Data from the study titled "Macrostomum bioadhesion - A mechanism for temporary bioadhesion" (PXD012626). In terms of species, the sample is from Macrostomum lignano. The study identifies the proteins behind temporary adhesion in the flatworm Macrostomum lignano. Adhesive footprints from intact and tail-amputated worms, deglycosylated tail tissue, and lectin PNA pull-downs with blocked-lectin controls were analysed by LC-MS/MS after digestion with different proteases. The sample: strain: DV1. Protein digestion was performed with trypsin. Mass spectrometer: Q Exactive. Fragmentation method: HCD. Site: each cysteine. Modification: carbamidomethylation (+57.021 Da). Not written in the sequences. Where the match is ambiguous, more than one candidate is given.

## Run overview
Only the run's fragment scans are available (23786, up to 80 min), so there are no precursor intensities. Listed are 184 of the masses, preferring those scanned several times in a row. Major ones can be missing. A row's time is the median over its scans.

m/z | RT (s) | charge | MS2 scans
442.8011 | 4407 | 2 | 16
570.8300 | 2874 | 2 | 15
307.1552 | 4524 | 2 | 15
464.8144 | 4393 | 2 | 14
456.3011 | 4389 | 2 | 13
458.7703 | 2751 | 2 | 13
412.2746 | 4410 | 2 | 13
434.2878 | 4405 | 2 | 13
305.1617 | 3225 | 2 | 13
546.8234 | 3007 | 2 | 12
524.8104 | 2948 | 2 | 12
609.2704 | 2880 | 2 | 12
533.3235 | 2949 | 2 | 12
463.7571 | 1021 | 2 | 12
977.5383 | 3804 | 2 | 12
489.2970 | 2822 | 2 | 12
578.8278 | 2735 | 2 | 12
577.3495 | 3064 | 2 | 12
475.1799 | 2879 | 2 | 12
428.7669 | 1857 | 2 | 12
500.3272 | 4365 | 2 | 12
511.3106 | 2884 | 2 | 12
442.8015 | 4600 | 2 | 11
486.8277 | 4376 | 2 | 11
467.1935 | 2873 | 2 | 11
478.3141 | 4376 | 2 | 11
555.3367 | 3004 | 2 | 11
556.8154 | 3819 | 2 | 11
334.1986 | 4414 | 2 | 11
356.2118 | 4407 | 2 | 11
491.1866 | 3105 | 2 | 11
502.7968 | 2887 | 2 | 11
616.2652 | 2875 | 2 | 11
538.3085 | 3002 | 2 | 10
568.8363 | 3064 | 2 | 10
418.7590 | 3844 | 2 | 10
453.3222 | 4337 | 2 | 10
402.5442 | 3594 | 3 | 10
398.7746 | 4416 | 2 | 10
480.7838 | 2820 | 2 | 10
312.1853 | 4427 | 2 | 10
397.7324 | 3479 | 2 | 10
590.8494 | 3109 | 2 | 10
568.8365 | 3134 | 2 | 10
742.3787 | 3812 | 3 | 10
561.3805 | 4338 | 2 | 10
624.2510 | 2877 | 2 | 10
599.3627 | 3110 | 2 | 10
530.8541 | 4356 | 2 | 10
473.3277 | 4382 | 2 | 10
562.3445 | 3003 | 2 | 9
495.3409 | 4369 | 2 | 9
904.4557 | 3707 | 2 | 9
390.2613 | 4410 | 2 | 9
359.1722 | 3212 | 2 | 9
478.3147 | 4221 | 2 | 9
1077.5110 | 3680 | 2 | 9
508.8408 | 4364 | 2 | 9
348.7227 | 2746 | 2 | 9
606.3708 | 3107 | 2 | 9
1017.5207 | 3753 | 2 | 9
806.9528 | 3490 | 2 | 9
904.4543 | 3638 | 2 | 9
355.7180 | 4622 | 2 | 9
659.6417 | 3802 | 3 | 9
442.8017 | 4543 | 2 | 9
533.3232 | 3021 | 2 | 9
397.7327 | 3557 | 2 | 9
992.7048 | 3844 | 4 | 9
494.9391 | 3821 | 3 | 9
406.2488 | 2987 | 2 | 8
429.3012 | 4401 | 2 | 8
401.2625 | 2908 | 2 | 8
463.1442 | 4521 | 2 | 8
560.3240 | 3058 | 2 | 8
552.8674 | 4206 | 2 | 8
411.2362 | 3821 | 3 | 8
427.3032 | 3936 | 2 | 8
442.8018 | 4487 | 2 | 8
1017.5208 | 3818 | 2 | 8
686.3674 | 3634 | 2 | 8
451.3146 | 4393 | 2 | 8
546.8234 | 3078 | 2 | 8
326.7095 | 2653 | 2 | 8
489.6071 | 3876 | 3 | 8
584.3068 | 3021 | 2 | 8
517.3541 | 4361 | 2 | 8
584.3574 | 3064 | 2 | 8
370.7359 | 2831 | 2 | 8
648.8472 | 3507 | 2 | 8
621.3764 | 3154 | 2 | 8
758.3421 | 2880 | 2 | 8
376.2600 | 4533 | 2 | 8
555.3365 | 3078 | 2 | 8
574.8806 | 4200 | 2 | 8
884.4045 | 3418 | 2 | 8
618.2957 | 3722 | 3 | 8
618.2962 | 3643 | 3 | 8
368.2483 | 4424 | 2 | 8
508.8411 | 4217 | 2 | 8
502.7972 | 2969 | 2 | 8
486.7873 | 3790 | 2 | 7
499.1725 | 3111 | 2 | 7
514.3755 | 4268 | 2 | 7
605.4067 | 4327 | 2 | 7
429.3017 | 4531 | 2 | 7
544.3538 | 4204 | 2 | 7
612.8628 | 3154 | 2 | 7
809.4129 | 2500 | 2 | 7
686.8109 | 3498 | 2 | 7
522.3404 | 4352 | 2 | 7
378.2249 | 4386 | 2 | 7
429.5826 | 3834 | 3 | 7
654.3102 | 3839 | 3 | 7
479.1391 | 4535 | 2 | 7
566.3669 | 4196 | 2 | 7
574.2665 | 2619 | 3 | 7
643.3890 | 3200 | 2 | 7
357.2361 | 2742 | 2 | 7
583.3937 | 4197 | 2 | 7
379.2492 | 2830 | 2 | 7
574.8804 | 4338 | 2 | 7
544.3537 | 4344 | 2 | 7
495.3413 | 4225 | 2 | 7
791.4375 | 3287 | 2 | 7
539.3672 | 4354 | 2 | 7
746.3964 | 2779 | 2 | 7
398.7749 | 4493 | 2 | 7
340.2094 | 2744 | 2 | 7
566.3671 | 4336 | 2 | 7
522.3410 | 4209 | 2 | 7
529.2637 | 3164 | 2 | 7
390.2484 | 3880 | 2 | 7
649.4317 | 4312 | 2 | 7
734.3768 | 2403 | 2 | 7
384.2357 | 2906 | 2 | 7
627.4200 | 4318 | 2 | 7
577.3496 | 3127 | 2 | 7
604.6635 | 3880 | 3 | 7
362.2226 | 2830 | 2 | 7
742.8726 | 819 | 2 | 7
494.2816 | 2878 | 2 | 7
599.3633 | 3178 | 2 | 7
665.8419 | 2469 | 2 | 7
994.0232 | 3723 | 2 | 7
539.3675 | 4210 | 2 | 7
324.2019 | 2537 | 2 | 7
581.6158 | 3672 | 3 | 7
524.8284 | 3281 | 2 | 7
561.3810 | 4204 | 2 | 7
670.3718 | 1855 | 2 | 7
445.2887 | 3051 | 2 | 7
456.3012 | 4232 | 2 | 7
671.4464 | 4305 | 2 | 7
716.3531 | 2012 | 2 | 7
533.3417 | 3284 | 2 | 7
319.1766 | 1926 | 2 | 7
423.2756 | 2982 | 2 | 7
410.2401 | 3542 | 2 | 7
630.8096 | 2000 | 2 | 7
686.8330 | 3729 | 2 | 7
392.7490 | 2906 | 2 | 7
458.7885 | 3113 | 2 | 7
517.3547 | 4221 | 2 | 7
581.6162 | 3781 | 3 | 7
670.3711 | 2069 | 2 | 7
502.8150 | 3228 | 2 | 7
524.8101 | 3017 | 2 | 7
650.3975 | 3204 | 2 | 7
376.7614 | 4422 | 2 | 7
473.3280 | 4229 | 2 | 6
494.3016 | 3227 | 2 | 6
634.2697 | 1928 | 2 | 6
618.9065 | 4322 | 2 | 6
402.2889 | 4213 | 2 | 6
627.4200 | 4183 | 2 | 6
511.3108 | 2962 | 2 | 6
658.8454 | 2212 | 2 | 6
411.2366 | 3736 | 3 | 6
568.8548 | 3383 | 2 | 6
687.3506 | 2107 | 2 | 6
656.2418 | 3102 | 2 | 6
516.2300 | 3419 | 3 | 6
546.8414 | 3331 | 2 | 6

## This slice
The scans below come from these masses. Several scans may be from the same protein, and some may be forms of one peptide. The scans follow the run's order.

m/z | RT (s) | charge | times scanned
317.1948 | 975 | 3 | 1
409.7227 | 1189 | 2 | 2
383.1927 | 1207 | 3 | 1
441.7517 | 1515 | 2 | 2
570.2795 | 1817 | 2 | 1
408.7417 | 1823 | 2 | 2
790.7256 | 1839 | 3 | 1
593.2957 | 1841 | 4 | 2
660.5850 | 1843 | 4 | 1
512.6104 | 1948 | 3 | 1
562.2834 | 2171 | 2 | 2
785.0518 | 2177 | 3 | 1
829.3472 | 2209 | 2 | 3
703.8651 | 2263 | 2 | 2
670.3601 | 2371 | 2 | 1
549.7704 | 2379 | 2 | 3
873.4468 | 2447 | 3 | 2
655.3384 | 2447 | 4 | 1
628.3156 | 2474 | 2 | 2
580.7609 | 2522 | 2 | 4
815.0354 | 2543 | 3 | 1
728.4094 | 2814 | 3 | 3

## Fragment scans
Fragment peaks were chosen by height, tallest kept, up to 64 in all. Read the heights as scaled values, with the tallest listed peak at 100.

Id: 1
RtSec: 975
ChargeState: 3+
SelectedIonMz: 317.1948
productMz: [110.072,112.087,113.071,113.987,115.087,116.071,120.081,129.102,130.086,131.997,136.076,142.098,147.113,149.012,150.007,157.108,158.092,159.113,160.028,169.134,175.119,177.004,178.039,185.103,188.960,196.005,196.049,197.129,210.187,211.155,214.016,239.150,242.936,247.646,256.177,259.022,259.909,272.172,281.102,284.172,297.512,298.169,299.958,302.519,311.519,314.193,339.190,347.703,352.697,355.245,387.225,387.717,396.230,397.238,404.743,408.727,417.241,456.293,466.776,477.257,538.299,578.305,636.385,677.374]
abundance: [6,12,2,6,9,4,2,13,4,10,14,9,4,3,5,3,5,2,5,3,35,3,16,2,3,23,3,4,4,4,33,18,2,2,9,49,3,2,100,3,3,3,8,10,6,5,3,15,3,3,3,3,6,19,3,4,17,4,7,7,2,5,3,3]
Assigned peaks:
112.09	R-NH3 immonium
120.08	b2-NH3^2+
136.08	Y immonium
157.11	y1-H2O
158.09	y1-NH3
175.12	y1
239.15	b2-NH3
247.65	y3^2+
256.18	b2
284.17	y6^3+
298.17	y4^2+
311.52	p-NH3^3+
314.19	y2-NH3
339.19	y5-NH3^2+
347.70	y5^2+
355.25	b3
417.24	y6-NH3^2+
456.29	b4
477.26	y3-NH3
578.31	y4-NH3
677.37	y5-NH3
Rank 1: VRVTYRR
Posterior probability: 95%

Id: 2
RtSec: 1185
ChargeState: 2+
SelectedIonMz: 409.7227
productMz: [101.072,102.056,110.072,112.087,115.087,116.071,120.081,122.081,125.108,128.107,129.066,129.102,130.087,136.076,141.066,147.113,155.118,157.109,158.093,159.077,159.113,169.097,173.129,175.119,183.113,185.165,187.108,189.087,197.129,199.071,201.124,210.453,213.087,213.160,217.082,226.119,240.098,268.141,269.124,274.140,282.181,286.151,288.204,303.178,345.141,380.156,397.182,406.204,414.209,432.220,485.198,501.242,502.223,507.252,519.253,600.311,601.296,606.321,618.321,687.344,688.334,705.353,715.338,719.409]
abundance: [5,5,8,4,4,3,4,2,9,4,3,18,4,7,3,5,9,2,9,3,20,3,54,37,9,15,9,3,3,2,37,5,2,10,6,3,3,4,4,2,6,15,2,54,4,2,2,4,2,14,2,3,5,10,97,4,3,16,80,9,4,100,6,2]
Assigned peaks:
101.07	Q immonium
102.06	E immonium
112.09	R-NH3 immonium
157.11	y1-H2O
158.09	y1-NH3
159.11	int. SV-CO
169.10	int. SV-H2O
173.13	a2
175.12	y1
183.11	b2-H2O
187.11	int. SV
189.09	int. SE-CO
199.07	int. SE-H2O
201.12	b2
217.08	int. SE
274.14	int. SVS
282.18	b3-H2O
286.15	y2-NH3
303.18	y2
345.14	int. SEQ
414.21	y3-H2O
432.22	y3
501.24	y4-H2O
502.22	y4-NH3
519.25	y4
600.31	y5-H2O
601.30	y5-NH3
618.32	y5
687.34	y6-H2O
705.35	y6
Rank 1: LSVSEQR
Posterior probability: 99%

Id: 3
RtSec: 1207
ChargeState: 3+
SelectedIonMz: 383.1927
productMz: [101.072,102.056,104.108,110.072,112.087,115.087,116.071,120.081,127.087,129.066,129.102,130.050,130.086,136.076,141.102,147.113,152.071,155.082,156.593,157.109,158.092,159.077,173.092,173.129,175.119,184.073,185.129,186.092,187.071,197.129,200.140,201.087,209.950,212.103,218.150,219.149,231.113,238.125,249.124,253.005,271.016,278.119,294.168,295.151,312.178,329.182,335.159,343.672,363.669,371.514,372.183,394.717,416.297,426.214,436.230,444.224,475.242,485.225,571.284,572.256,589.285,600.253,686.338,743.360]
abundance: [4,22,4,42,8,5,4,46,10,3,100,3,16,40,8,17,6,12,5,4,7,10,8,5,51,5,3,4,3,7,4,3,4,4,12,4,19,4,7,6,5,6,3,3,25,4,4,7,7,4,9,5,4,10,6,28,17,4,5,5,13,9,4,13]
Assigned peaks:
102.06	a1
110.07	H immonium
112.09	R-NH3 immonium
120.08	F immonium
127.09	int. GP-CO
136.08	Y immonium
155.08	int. GP
156.59	y2^2+
157.11	y1-H2O
158.09	y1-NH3
175.12	y1
212.10	int. PN
238.13	y3^2+
249.12	a2
294.17	y2-H2O
312.18	y2
335.16	y5-NH3^2+
343.67	y5^2+
363.67	y6-NH3^2+
372.18	y6^2+
436.23	y7^2+
444.22	b4-H2O
475.24	y3
572.26	y4-NH3
589.29	y4
686.34	y5
743.36	y6
Rank 1: EFKGPNYHR
Posterior probability: 99%

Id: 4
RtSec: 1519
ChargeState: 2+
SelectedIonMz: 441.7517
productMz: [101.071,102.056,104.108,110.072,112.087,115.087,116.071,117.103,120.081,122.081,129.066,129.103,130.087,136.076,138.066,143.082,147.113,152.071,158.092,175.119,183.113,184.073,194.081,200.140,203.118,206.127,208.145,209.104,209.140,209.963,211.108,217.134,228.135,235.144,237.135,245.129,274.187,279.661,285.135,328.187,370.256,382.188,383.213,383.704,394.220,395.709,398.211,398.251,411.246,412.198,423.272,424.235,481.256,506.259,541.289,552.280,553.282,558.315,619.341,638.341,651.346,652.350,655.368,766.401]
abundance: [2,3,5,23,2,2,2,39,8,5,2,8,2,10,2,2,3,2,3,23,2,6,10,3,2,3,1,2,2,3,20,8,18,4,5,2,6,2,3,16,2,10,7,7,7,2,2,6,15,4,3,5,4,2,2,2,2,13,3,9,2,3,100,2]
Assigned peaks:
101.07	Q immonium
110.07	H immonium
112.09	R-NH3 immonium
120.08	F immonium
158.09	y1-NH3
175.12	y1
200.14	a2
209.14	int. HV-CO
211.11	b2-NH3
217.13	int. PF-CO
228.14	b2
237.14	int. HV
245.13	int. PF
274.19	y2
279.66	y4^2+
285.14	int. FH
328.19	y5^2+
382.19	int. PFH
383.70	y6-NH3^2+
394.22	y3-NH3
411.25	y3
481.26	int. PFHV
541.29	y4-NH3
558.32	y4
638.34	y5-NH3
655.37	y5
766.40	y6-NH3
Rank 1: VQPFHVR
Posterior probability: 99%

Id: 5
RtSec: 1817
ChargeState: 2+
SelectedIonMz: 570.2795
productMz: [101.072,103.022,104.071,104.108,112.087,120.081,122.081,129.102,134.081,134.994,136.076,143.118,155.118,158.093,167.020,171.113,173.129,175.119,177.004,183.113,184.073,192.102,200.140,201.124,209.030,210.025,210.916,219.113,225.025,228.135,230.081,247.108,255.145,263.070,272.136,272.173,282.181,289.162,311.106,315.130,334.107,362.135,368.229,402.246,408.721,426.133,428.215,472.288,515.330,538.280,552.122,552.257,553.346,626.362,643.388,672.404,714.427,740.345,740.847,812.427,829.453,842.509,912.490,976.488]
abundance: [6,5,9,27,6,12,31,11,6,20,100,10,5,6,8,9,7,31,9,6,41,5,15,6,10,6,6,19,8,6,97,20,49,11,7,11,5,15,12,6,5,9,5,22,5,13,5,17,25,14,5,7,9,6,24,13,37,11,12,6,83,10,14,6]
Assigned peaks:
101.07	Q immonium
112.09	R-NH3 immonium
136.08	Y immonium
158.09	y1-NH3
175.12	y1
247.11	b2-CH4SO
272.14	y2-NH3
289.16	y2
311.11	b2
315.13	int. DAQ
334.11	int. M(+15.99)DA
362.14	b3-CH4SO
402.25	y3
426.13	b3
428.22	int. DAQL
515.33	y4
538.28	p-CH4SO^2+
626.36	y5-NH3
643.39	y5
714.43	y6
812.43	y7-NH3
829.45	y7
912.49	y8-CH4SO
976.49	y8
Rank 1: YM(+15.99)DAQLLNR
Posterior probability: 99%

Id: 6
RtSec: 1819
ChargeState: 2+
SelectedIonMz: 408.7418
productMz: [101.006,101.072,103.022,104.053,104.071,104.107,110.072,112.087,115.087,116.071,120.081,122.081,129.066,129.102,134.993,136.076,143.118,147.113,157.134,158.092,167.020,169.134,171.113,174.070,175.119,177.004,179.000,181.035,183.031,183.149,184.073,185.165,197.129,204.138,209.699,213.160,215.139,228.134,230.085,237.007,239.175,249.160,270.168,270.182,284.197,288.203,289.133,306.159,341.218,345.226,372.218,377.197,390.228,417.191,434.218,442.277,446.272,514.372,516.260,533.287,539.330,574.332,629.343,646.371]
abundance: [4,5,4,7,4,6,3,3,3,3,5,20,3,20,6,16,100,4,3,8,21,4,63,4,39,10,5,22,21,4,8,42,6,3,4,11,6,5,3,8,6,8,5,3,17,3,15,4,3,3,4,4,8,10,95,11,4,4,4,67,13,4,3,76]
Assigned peaks:
101.07	int. GA-CO
104.05	M immonium
112.09	R-NH3 immonium
129.07	int. GA
143.12	a2
158.09	y1-NH3
171.11	b2
175.12	y1
185.17	int. VL-CO
213.16	int. VL
228.13	int. VGA
270.18	int. LVG
284.20	b3
289.13	y2-NH3
306.16	y2
341.22	int. LVGA
377.20	y3
417.19	y4-NH3
434.22	y4
516.26	y5-NH3
533.29	y5
629.34	y6-NH3
646.37	y6
Rank 1: AVLVGAMR
Posterior probability: 99%

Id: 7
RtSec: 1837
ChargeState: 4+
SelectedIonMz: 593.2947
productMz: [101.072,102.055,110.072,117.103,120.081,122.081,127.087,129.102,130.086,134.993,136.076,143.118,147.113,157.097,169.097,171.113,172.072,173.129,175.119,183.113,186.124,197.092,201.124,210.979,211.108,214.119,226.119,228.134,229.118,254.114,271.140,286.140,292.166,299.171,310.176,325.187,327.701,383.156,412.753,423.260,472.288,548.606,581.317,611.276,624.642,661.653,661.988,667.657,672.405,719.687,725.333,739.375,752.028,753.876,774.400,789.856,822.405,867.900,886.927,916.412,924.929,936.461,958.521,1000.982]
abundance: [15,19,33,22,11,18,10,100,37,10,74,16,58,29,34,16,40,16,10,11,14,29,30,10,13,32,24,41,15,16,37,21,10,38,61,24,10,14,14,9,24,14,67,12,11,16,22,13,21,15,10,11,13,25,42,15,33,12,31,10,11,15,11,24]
Assigned peaks:
101.07	Q immonium
102.06	E immonium
110.07	H immonium
129.10	y1-H2O
130.09	y1-NH3
136.08	Y immonium
147.11	y1
157.10	int. GV
172.07	int. NG
186.12	a2
197.09	b2-NH3
201.12	int. VE-CO
211.11	int. VE-H2O
214.12	b2
228.13	int. VQ
229.12	int. VE
254.11	b3-NH3
271.14	b3
286.14	int. GVE
292.17	y2-H2O
310.18	y2
423.26	y3
548.61	y13^3+
581.32	y9^2+
624.64	y15^3+
667.66	y16^3+
719.69	y18^3+
739.38	int. PREEVQ
753.88	y12^2+
822.41	y13^2+
886.93	y14^2+
936.46	y15^2+
1000.98	y16^2+
Rank 1: VNGVEVEHSEEPREEVQIYK
Posterior probability: 99%

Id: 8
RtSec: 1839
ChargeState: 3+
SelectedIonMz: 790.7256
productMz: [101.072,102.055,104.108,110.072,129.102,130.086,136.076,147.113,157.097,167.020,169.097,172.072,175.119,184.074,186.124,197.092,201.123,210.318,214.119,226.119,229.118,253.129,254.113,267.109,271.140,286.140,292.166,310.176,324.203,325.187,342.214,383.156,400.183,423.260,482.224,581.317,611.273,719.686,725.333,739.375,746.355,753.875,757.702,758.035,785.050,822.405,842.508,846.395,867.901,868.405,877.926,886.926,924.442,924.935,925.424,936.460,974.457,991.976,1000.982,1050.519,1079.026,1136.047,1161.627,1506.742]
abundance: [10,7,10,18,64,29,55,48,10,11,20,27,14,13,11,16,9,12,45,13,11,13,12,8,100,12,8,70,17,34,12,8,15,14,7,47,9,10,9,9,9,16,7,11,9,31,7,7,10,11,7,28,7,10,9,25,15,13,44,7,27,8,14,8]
Same neutral mass as scan 7, in a different charge state and at about the same time. Shared peaks include scan 7's y3, y9^2+, y12^2+, y13^2+, y14^2+, y15^2+, y16^2+ and y18^3+.
Assigned peaks:
101.07	Q immonium
102.06	E immonium
110.07	H immonium
129.10	y1-H2O
130.09	y1-NH3
136.08	Y immonium
147.11	y1
157.10	int. GV
172.07	int. NG
186.12	a2
197.09	b2-NH3
201.12	int. VE-CO
214.12	b2
229.12	int. VE
253.13	b3-H2O
254.11	b3-NH3
267.11	int. EH
271.14	b3
286.14	int. GVE
292.17	y2-H2O
310.18	y2
400.18	int. NGVE
423.26	y3
482.22	b5-NH3
581.32	y9^2+
719.69	y18^3+
739.38	int. PREEVQ
753.88	y12^2+
757.70	y19^3+
758.04	y19^3+ isotope
785.05	p-NH3^3+
822.41	y13^2+
877.93	y14-H2O^2+
886.93	y14^2+
936.46	y15^2+
974.46	b17^2+
991.98	y16-H2O^2+
1000.98	y16^2+
1050.52	y17^2+
1079.03	y18^2+
1136.05	y19^2+
1161.63	y9
1506.74	y12
Rank 1: VNGVEVEHSEEPREEVQIYK
Posterior probability: 99%

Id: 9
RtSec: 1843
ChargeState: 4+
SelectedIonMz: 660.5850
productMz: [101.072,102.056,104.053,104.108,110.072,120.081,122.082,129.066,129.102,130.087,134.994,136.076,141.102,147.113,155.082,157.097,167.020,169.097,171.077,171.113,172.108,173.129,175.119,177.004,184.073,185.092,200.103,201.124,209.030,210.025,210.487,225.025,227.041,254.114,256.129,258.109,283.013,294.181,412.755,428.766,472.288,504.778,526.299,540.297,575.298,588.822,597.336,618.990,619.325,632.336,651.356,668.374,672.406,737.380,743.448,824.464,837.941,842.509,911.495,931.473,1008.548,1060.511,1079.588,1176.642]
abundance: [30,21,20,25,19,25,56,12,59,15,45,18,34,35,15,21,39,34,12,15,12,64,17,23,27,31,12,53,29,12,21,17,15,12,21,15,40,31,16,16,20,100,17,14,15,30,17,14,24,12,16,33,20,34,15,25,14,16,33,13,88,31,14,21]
Assigned peaks:
101.07	Q immonium
102.06	E immonium
104.05	M immonium
110.07	H immonium
129.10	y1-H2O
130.09	y1-NH3
141.10	int. PA-CO
147.11	y1
157.10	int. GV
169.10	int. PA
171.11	int. VA
173.13	a2
185.09	int. SP
201.12	b2
256.13	int. PAS
258.11	int. EQ
504.78	y10^2+
526.30	y4
540.30	y11^2+
575.30	b5
588.82	y12^2+
597.34	y5
632.34	y13^2+
668.37	y6
824.46	y8
911.50	y9
931.47	b9
1008.55	y10
1060.51	b10
1079.59	y11
1176.64	y12
Rank 1: LSMSRPASTEQTSSPAPSGVAAHLEK
Posterior probability: 99%

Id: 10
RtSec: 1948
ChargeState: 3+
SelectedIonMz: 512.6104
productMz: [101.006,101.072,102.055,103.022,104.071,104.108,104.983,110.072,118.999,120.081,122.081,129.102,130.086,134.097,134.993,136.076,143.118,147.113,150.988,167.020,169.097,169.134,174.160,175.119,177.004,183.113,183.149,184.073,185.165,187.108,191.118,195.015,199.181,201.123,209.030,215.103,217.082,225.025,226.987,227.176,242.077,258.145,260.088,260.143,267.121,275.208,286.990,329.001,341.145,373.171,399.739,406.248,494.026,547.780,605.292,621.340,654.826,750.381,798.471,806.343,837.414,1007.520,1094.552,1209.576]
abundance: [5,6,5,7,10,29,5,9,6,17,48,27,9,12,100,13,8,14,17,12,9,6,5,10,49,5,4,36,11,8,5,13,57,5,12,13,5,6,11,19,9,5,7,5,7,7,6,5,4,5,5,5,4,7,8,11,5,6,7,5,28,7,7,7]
Assigned peaks:
101.07	Q immonium
102.06	E immonium
129.10	y1-H2O
130.09	y1-NH3
147.11	y1
199.18	a2
227.18	b2
242.08	int. DSG-H2O
258.15	int. SGL
260.09	int. DSG
275.21	y2
373.17	int. DSGL
406.25	y3
547.78	y10^2+
605.29	y11^2+
621.34	y5
654.83	y12^2+
750.38	y6
837.41	y7
1007.52	y9
1094.55	y10
1209.58	y11
Rank 1: LLVDSGLSESQMKK isolated at M+1
Posterior probability: 99%

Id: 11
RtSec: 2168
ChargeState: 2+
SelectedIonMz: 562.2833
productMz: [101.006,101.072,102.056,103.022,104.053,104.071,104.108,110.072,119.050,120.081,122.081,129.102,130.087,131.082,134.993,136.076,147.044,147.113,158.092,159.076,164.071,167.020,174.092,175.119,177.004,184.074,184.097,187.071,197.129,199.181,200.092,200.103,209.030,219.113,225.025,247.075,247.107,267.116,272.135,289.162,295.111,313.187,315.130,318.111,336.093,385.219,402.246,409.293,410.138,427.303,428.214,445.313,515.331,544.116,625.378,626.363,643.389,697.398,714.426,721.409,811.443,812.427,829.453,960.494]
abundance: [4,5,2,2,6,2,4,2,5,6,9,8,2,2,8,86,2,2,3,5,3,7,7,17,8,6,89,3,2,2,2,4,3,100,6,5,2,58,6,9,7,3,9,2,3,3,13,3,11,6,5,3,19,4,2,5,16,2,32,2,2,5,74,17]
Compared with scan 5, this peptide measures about 15.99 Da lighter. Shared peaks include that scan's y1, y2, y3, y4, y5, y6 and y7. Moved by the same mass: scan 5's b2 to 295.11, b3 to 410.14, y8 to 960.49.
Assigned peaks:
101.07	Q immonium
104.05	M immonium
136.08	Y immonium
158.09	y1-NH3
159.08	int. DA-CO
175.12	y1
187.07	int. DA
200.10	int. AQ
247.08	int. MD
267.12	a2
272.14	y2-NH3
289.16	y2
295.11	b2
313.19	int. AQL
315.13	int. DAQ
318.11	int. MDA
385.22	y3-NH3
402.25	y3
410.14	b3
428.21	int. DAQL
515.33	y4
626.36	y5-NH3
643.39	y5
697.40	y6-NH3
714.43	y6
811.44	y7-H2O
812.43	y7-NH3
829.45	y7
960.49	y8
Rank 1: YMDAQLLNR
Posterior probability: 99%

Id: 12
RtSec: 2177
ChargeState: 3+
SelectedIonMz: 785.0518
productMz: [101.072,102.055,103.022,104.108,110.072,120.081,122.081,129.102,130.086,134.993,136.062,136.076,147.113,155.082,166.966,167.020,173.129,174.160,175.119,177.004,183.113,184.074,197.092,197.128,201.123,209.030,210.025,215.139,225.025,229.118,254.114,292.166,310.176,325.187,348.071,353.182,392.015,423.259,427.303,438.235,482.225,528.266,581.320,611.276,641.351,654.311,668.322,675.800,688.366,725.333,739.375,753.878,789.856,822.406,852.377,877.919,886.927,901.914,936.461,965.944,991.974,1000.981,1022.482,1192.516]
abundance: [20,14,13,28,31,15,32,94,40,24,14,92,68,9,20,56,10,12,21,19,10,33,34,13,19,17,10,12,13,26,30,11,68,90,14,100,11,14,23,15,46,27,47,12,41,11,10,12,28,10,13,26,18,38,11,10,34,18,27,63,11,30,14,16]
Against scan 7, this peptide measures about 17.02 Da lighter. The peaks in common include scan 7's y2, y3, y9^2+, y12^2+, y13^2+, y14^2+, y15^2+ and y16^2+.
Assigned peaks:
101.07	Q immonium
102.06	E immonium
110.07	H immonium
129.10	y1-H2O
130.09	y1-NH3
136.08	Y immonium
147.11	y1
197.09	b2
201.12	int. VE-CO
229.12	int. VE
254.11	b3
292.17	y2-H2O
310.18	y2
325.19	a4
353.18	b4
423.26	y3
482.23	b5
581.32	y9^2+
739.38	int. PREEVQ
753.88	y12^2+
822.41	y13^2+
852.38	b15^2+
877.92	y14-H2O^2+
886.93	y14^2+
901.91	b16^2+
936.46	y15^2+
965.94	b17^2+
991.97	y16-H2O^2+
1000.98	y16^2+
1022.48	b18^2+
1192.52	b11
Rank 1: VN(-17.03)GVEVEHSEEPREEVQIYK
Posterior probability: 70%
Other candidates: none of these 30%

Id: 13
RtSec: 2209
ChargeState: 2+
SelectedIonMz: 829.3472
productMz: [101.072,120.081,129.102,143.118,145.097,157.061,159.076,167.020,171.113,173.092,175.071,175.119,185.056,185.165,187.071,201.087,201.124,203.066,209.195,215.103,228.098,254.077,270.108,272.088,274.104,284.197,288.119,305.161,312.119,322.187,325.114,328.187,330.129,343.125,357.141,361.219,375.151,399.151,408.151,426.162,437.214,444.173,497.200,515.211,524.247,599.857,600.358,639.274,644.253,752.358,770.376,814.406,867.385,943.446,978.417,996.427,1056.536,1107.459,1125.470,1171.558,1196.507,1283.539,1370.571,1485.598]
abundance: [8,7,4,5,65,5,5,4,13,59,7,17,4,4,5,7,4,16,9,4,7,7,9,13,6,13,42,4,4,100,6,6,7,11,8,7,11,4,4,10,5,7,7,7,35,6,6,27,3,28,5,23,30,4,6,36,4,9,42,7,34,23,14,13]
Assigned peaks:
120.08	F immonium
145.10	a2
157.06	int. SS-H2O
159.08	int. SA
173.09	b2
175.07	int. SS
175.12	y1
185.06	int. DS-H2O
187.07	int. AD
201.09	int. AE
203.07	int. DS
270.11	b3-H2O
274.10	int. ADS
288.12	b3
305.16	y2-NH3
312.12	int. AEE-H2O
322.19	y2
330.13	int. AEE
357.14	b4-H2O
375.15	b4
437.21	y3
444.17	b5-H2O
515.21	b6-H2O
524.25	y4
639.27	y5
644.25	b7-H2O
752.36	y6
867.39	y7
978.42	y8-H2O
996.43	y8
1107.46	y9-H2O
1125.47	y9
1196.51	y10
1283.54	y11
1370.57	y12
1485.60	y13
Rank 1: TADSSAEEDIDSDFR
Posterior probability: 99%

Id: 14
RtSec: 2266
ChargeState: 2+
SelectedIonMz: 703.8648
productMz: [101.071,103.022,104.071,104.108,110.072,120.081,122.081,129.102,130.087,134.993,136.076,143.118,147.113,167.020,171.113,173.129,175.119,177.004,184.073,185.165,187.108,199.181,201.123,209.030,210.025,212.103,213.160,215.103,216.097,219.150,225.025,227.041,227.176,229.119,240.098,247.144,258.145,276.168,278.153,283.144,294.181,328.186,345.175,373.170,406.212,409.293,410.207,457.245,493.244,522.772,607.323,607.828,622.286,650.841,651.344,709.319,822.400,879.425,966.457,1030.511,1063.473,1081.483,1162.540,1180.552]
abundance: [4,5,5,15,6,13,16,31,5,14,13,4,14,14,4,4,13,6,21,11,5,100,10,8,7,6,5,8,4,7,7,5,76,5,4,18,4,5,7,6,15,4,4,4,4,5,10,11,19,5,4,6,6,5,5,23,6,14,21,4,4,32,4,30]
Assigned peaks:
101.07	Q immonium
129.10	y1-H2O
130.09	y1-NH3
143.12	int. GL-CO
147.11	y1
171.11	int. GL
173.13	int. LS-CO
185.17	int. LV-CO
187.11	int. VD-CO
199.18	a2
201.12	int. LS
213.16	int. LV
215.10	int. VD
216.10	int. SQ
227.18	b2
258.15	int. SGL
278.15	y2
328.19	int. LVD
345.18	int. SGLS
373.17	int. DSGL
406.21	y3
493.24	y4
622.29	y5
709.32	y6
822.40	y7
879.43	y8
966.46	y9
1063.47	y10-H2O
1081.48	y10
1162.54	y11-H2O
1180.55	y11
Rank 1: LLVDSGLSESQMK
Posterior probability: 99%

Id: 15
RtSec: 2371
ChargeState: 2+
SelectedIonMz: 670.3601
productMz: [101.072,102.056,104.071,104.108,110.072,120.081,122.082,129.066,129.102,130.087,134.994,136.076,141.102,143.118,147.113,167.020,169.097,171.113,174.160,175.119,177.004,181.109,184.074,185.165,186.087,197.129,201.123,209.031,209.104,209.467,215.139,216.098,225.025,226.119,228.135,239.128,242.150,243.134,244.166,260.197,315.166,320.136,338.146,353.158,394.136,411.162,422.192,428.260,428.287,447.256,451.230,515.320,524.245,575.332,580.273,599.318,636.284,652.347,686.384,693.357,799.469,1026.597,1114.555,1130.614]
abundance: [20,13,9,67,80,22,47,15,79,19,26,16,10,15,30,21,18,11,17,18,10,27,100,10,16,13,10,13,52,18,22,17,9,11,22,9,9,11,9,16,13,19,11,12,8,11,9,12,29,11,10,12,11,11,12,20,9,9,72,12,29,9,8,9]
Assigned peaks:
102.06	E immonium
110.07	H immonium
129.10	y1-H2O
130.09	y1-NH3
147.11	y1
181.11	a2
209.10	b2
260.20	y2
320.14	b3-H2O
338.15	b3
428.29	y4
451.23	b4
515.32	y5
580.27	b5
693.36	b6
1130.61	y10
Rank 1: HAELELMSPALK isolated at M+1
Posterior probability: 99%

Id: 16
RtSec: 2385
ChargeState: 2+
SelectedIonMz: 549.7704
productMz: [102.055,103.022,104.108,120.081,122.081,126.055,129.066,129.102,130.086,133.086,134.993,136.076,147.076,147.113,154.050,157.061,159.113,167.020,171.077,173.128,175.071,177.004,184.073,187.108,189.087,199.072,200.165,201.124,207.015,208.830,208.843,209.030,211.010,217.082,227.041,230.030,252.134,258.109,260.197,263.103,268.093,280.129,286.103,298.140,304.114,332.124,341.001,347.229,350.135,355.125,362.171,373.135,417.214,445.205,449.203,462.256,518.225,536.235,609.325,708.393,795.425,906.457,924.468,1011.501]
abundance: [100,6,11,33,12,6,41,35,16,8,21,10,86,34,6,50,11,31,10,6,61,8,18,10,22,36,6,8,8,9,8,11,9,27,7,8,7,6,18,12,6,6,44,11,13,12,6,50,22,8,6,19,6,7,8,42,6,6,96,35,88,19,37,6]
Assigned peaks:
102.06	E immonium
120.08	F immonium
129.10	y1-H2O
130.09	y1-NH3
147.08	a2
147.11	y1
157.06	b2-H2O
159.11	int. SV-CO
173.13	int. SL-CO
175.07	b2
187.11	int. SV
189.09	int. SE-CO
199.07	int. SE-H2O
201.12	int. SL
217.08	int. SE
260.20	y2
263.10	int. FD
286.10	b3-H2O
304.11	b3
332.12	int. FDS-H2O
347.23	y3
350.14	int. FDS
362.17	int. VFD
373.14	b4-H2O
449.20	int. SVFD
462.26	y4
609.33	y5
708.39	y6
795.43	y7
906.46	y8-H2O
924.47	y8
1011.50	y9
Rank 1: SSESVFDSLK
Posterior probability: 99%

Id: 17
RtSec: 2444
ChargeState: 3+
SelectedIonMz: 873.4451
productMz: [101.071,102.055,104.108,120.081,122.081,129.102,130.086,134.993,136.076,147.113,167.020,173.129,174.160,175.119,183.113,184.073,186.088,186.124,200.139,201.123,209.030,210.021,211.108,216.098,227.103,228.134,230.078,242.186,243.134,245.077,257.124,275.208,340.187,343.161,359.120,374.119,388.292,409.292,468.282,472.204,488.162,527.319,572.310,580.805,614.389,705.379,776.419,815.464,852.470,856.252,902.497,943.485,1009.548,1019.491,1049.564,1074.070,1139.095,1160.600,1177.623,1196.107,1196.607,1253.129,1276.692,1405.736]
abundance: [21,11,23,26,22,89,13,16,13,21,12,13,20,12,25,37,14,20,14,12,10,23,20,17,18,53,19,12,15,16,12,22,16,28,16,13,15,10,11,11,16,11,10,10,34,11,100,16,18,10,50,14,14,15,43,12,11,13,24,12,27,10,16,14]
Assigned peaks:
101.07	Q immonium
102.06	E immonium
120.08	F immonium
129.10	y1-H2O
130.09	y1-NH3
147.11	y1
200.14	a2
211.11	b2-NH3
228.13	b2
275.21	y2
340.19	int. PEL
343.16	b3
359.12	int. NDE
374.12	int. DEE
388.29	y3
468.28	int. PELK
472.20	b4
488.16	int. NDEE
580.81	y10-NH3^2+
614.39	y5
815.46	y7
852.47	y15^2+
902.50	y8
1009.55	y18^2+
1049.56	y9
1074.07	y19^2+
1160.60	y10-NH3
1177.62	y10
1196.11	y21^2+
1196.61	y21^2+ isotope
1253.13	y22^2+
1276.69	y11
1405.74	y12
Rank 1: INDEESQVGKIEVQFSSNPELKK
Posterior probability: 90%

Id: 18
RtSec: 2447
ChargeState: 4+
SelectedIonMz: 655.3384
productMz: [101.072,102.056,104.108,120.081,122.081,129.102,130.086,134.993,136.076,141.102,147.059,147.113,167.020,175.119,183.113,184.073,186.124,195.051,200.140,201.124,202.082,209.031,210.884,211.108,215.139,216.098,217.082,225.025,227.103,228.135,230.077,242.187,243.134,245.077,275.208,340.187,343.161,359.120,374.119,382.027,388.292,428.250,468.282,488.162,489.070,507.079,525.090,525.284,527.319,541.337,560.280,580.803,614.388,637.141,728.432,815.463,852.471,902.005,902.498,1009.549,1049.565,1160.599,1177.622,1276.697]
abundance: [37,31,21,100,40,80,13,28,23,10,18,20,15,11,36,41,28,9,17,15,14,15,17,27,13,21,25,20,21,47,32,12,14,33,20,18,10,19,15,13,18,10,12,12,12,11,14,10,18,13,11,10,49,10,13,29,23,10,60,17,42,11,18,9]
Same neutral mass as scan 17, at another charge and at about the same time. Recurring here: scan 17's y5, y7, y8, y9, y10, y11, y15^2+ and y18^2+.
Assigned peaks:
101.07	Q immonium
102.06	E immonium
120.08	F immonium
129.10	y1-H2O
130.09	y1-NH3
147.11	y1
200.14	a2
211.11	b2-NH3
228.14	b2
275.21	y2
340.19	int. PEL
343.16	b3
359.12	int. NDE
374.12	int. DEE
388.29	y3
428.25	int. GKIE
468.28	int. PELK
488.16	int. NDEE
525.28	y9^2+
580.80	y10-NH3^2+
614.39	y5
728.43	y6
815.46	y7
852.47	y15^2+
902.01	y16^2+
902.50	y8
1009.55	y18^2+
1049.57	y9
1160.60	y10-NH3
1177.62	y10
1276.70	y11
Rank 1: INDEESQVGKIEVQFSSNPELKK
Posterior probability: 99%

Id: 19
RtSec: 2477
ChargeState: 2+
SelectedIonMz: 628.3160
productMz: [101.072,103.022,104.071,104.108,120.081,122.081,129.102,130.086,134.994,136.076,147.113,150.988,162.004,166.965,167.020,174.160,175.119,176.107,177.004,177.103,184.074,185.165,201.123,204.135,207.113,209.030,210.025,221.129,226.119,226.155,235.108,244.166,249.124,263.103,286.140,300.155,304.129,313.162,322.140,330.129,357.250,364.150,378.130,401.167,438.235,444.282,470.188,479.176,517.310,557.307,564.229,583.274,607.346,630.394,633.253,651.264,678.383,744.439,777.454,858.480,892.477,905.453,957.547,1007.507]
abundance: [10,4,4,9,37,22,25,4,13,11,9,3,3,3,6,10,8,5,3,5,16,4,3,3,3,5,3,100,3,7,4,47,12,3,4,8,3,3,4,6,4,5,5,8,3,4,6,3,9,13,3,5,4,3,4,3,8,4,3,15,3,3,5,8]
Assigned peaks:
120.08	F immonium
129.10	y1-H2O
130.09	y1-NH3
136.08	Y immonium
147.11	y1
201.12	int. SI
207.11	int. AY-CO
221.13	a2
226.16	y2-H2O
235.11	int. AY
244.17	y2
249.12	b2
263.10	int. FD
286.14	int. DVA
304.13	int. AYS-H2O
322.14	int. AYS
330.13	int. DDV
357.25	y3
364.15	b3
378.13	int. FDD
401.17	int. DDVA
444.28	y4
479.18	b4
607.35	y5
678.38	y6
777.45	y7
892.48	y8
1007.51	y9
Rank 1: TFDDVAYSIPK
Posterior probability: 99%
Further peaks fit a co-eluting peptide: ADLVNNLGTIAR (2+), giving y1 175.12, b3 300.16, y5 517.31, y6 630.39, y7 744.44, y8 858.48, y9 957.55

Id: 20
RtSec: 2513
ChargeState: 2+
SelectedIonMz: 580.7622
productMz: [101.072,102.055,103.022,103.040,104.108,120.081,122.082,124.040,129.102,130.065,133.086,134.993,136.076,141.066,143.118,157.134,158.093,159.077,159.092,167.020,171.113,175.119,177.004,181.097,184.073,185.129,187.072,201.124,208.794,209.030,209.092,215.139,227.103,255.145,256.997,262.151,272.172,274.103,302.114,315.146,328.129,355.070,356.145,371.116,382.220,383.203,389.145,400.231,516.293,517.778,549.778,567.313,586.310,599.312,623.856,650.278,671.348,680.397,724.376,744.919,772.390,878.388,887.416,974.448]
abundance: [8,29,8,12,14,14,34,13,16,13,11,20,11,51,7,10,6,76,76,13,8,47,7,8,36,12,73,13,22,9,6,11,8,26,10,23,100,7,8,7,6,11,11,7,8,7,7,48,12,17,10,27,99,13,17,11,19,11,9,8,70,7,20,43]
Assigned peaks:
101.07	Q immonium
102.06	E immonium
158.09	y1-NH3
159.08	a2
159.09	W immonium
175.12	y1
187.07	b2
255.15	y2-NH3
272.17	y2
274.10	b3
302.11	int. DW
315.15	int. WQ
382.22	y3-H2O
383.20	y3-NH3
389.15	int. SDW
400.23	y3
586.31	y4
772.39	y5
887.42	y6
974.45	y7
Rank 1: GESDWWQPR
Posterior probability: 99%

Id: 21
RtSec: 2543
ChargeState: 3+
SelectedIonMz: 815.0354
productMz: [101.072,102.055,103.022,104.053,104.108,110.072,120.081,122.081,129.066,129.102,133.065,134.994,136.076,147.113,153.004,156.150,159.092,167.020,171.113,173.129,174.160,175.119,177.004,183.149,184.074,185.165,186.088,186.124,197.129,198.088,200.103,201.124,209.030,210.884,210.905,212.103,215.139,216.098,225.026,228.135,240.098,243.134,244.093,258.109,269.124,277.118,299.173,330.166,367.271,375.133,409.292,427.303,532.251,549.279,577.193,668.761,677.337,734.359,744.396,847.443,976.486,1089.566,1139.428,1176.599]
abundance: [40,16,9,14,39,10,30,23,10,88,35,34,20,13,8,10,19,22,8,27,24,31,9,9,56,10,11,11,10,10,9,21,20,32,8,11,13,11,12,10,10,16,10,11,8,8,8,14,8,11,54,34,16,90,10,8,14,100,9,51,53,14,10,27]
Assigned peaks:
101.07	Q immonium
102.06	E immonium
104.05	M immonium
120.08	F immonium
136.08	Y immonium
175.12	y1
299.17	int. LGQ
330.17	int. SIE
375.13	b3
532.25	y4-NH3
549.28	y4
577.19	b5
677.34	y5
734.36	y6
847.44	y7
976.49	y8
1089.57	y9
1139.43	b10
1176.60	y10
Rank 1: MDQSDSFEQAQSIELGQPNYR
Posterior probability: 99%

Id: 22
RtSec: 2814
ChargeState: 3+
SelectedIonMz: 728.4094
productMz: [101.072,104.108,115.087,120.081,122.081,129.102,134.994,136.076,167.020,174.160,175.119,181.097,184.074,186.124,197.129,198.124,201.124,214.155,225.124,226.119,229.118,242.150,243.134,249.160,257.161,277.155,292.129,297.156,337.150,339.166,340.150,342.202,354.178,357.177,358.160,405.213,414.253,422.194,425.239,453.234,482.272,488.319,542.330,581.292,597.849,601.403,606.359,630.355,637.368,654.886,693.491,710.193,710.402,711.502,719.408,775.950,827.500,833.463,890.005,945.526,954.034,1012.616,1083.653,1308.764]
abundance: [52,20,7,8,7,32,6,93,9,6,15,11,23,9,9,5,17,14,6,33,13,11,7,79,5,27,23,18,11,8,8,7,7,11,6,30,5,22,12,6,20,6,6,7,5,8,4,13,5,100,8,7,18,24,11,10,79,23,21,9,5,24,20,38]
Assigned peaks:
101.07	Q immonium
136.08	Y immonium
175.12	y1
186.12	int. GK
198.12	int. PQ-CO
201.12	int. LD-CO
214.16	int. QL-CO
225.12	int. IE-H2O
226.12	int. PQ
229.12	int. LD
242.15	int. QL
243.13	int. IE
249.16	a2
257.16	y2-NH3
277.16	b2
292.13	int. YQ
297.16	int. PQA
340.15	int. DIE-H2O
342.20	int. LDI
354.18	int. PQAG
357.18	int. QLD
358.16	int. DIE
405.21	b3
414.25	y7^2+
482.27	int. PQAGK
488.32	y4
542.33	y10^2+
597.85	y11-NH3^2+
601.40	y5
606.36	y11^2+
654.89	y12^2+
710.40	y13-H2O^2+
719.41	y13^2+
775.95	y14^2+
827.50	y7
833.46	y15^2+
890.01	y16^2+
945.53	y17-NH3^2+
954.03	y17^2+
1012.62	y9
1083.65	y10
1308.76	y12
Rank 1: LYQLDIEPQAGKPEITIVR
Posterior probability: 99%

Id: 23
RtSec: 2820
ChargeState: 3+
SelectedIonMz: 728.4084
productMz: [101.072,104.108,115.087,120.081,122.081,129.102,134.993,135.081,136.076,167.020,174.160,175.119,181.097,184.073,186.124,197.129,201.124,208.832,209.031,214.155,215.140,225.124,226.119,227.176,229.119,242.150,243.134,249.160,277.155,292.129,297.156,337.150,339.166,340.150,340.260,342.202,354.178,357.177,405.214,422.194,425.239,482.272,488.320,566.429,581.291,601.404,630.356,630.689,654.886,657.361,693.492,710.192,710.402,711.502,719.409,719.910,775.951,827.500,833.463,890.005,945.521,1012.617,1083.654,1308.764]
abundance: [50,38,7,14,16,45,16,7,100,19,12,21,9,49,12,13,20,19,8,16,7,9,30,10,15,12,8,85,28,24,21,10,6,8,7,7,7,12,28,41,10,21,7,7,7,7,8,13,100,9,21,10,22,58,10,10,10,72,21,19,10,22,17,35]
The same precursor as scan 22 and at about the same time. The peaks in common include scan 22's y9, y10, y12, y12^2+, y13^2+, y14^2+, y15^2+ and y16^2+.
Assigned peaks:
101.07	Q immonium
136.08	Y immonium
175.12	y1
186.12	int. GK
197.13	int. IT-H2O
201.12	int. LD-CO
214.16	int. QL-CO
215.14	int. IT
225.12	int. IE-H2O
226.12	int. PQ
229.12	int. LD
242.15	int. QL
243.13	int. IE
249.16	a2
277.16	b2
292.13	int. YQ
297.16	int. PQA
342.20	int. LDI
354.18	int. PQAG
357.18	int. QLD
405.21	b3
482.27	int. PQAGK
488.32	y4
601.40	y5
654.89	y12^2+
710.40	y13-H2O^2+
719.41	y13^2+
719.91	y13^2+ isotope
775.95	y14^2+
827.50	y7
833.46	y15^2+
890.01	y16^2+
945.52	y17-NH3^2+
1012.62	y9
1083.65	y10
1308.76	y12
Rank 1: LYQLDIEPQAGKPEITIVR
Posterior probability: 99%

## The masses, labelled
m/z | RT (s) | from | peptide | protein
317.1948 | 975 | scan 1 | VRVTYRR | VWFD domain-containing protein (A0A267G4B8)
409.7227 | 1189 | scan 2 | LSVSEQR | VWFD domain-containing protein (A0A267G4B8)
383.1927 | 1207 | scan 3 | EFKGPNYHR | VWFD domain-containing protein (A0A267G4B8)
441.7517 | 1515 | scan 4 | VQPFHVR | VWFD domain-containing protein (A0A267G4B8)
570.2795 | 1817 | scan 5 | YM(+15.99)DAQLLNR | VWFD domain-containing protein (A0A267G4B8)
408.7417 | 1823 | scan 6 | AVLVGAMR | VWFD domain-containing protein (A0A267G4B8)
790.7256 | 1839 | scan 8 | VNGVEVEHSEEPREEVQIYK | VWFD domain-containing protein (A0A267G4B8)
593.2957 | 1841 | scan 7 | VNGVEVEHSEEPREEVQIYK | VWFD domain-containing protein (A0A267G4B8)
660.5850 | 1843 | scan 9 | LSMSRPASTEQTSSPAPSGVAAHLEK | VWFD domain-containing protein (A0A267G4B8)
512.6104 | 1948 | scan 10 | LLVDSGLSESQMKK isolated at M+1 | VWFD domain-containing protein (A0A267G4B8)
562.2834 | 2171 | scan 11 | YMDAQLLNR | VWFD domain-containing protein (A0A267G4B8)
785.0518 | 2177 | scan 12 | VN(-17.03)GVEVEHSEEPREEVQIYK (uncertain) | VWFD domain-containing protein (A0A267G4B8), if the peptide is right
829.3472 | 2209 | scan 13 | TADSSAEEDIDSDFR | VWFD domain-containing protein (A0A267G4B8)
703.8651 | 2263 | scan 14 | LLVDSGLSESQMK | VWFD domain-containing protein (A0A267G4B8)
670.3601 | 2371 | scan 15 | HAELELMSPALK isolated at M+1 | VWFD domain-containing protein (A0A267G4B8)
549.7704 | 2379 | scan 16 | SSESVFDSLK | VWFD domain-containing protein (A0A267G4B8)
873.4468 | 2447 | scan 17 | INDEESQVGKIEVQFSSNPELKK | VWFD domain-containing protein (A0A267G4B8)
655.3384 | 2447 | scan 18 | INDEESQVGKIEVQFSSNPELKK | VWFD domain-containing protein (A0A267G4B8)
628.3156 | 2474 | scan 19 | TFDDVAYSIPK | VWFD domain-containing protein (A0A267G4B8)
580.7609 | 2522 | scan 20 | GESDWWQPR | VWFD domain-containing protein (A0A267G4B8)
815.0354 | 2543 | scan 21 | MDQSDSFEQAQSIELGQPNYR | VWFD domain-containing protein (A0A267G4B8)
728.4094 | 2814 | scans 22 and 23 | LYQLDIEPQAGKPEITIVR | VWFD domain-containing protein (A0A267G4B8)

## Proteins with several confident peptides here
- Scans 1, 2, 3, 4, 5, 6, 7, 8, 9, 10, 11, 13, 14, 15, 16, 17, 18, 19, 20, 21, 22 and 23: 18 peptides of VWFD domain-containing protein (BOX15_Mlig008746g5, A0A267G4B8). These scans cover residues 1300-1336, 1498-1508, 1577-1596, 1668-1676, 1698-1718, 1745-1756, 1801-1826, 1881-1890, 1919-1943, 2013-2019, 2025-2046, 2055-2073 and 2103-2110 of its 2152 residues. Scan 12 may belong here too.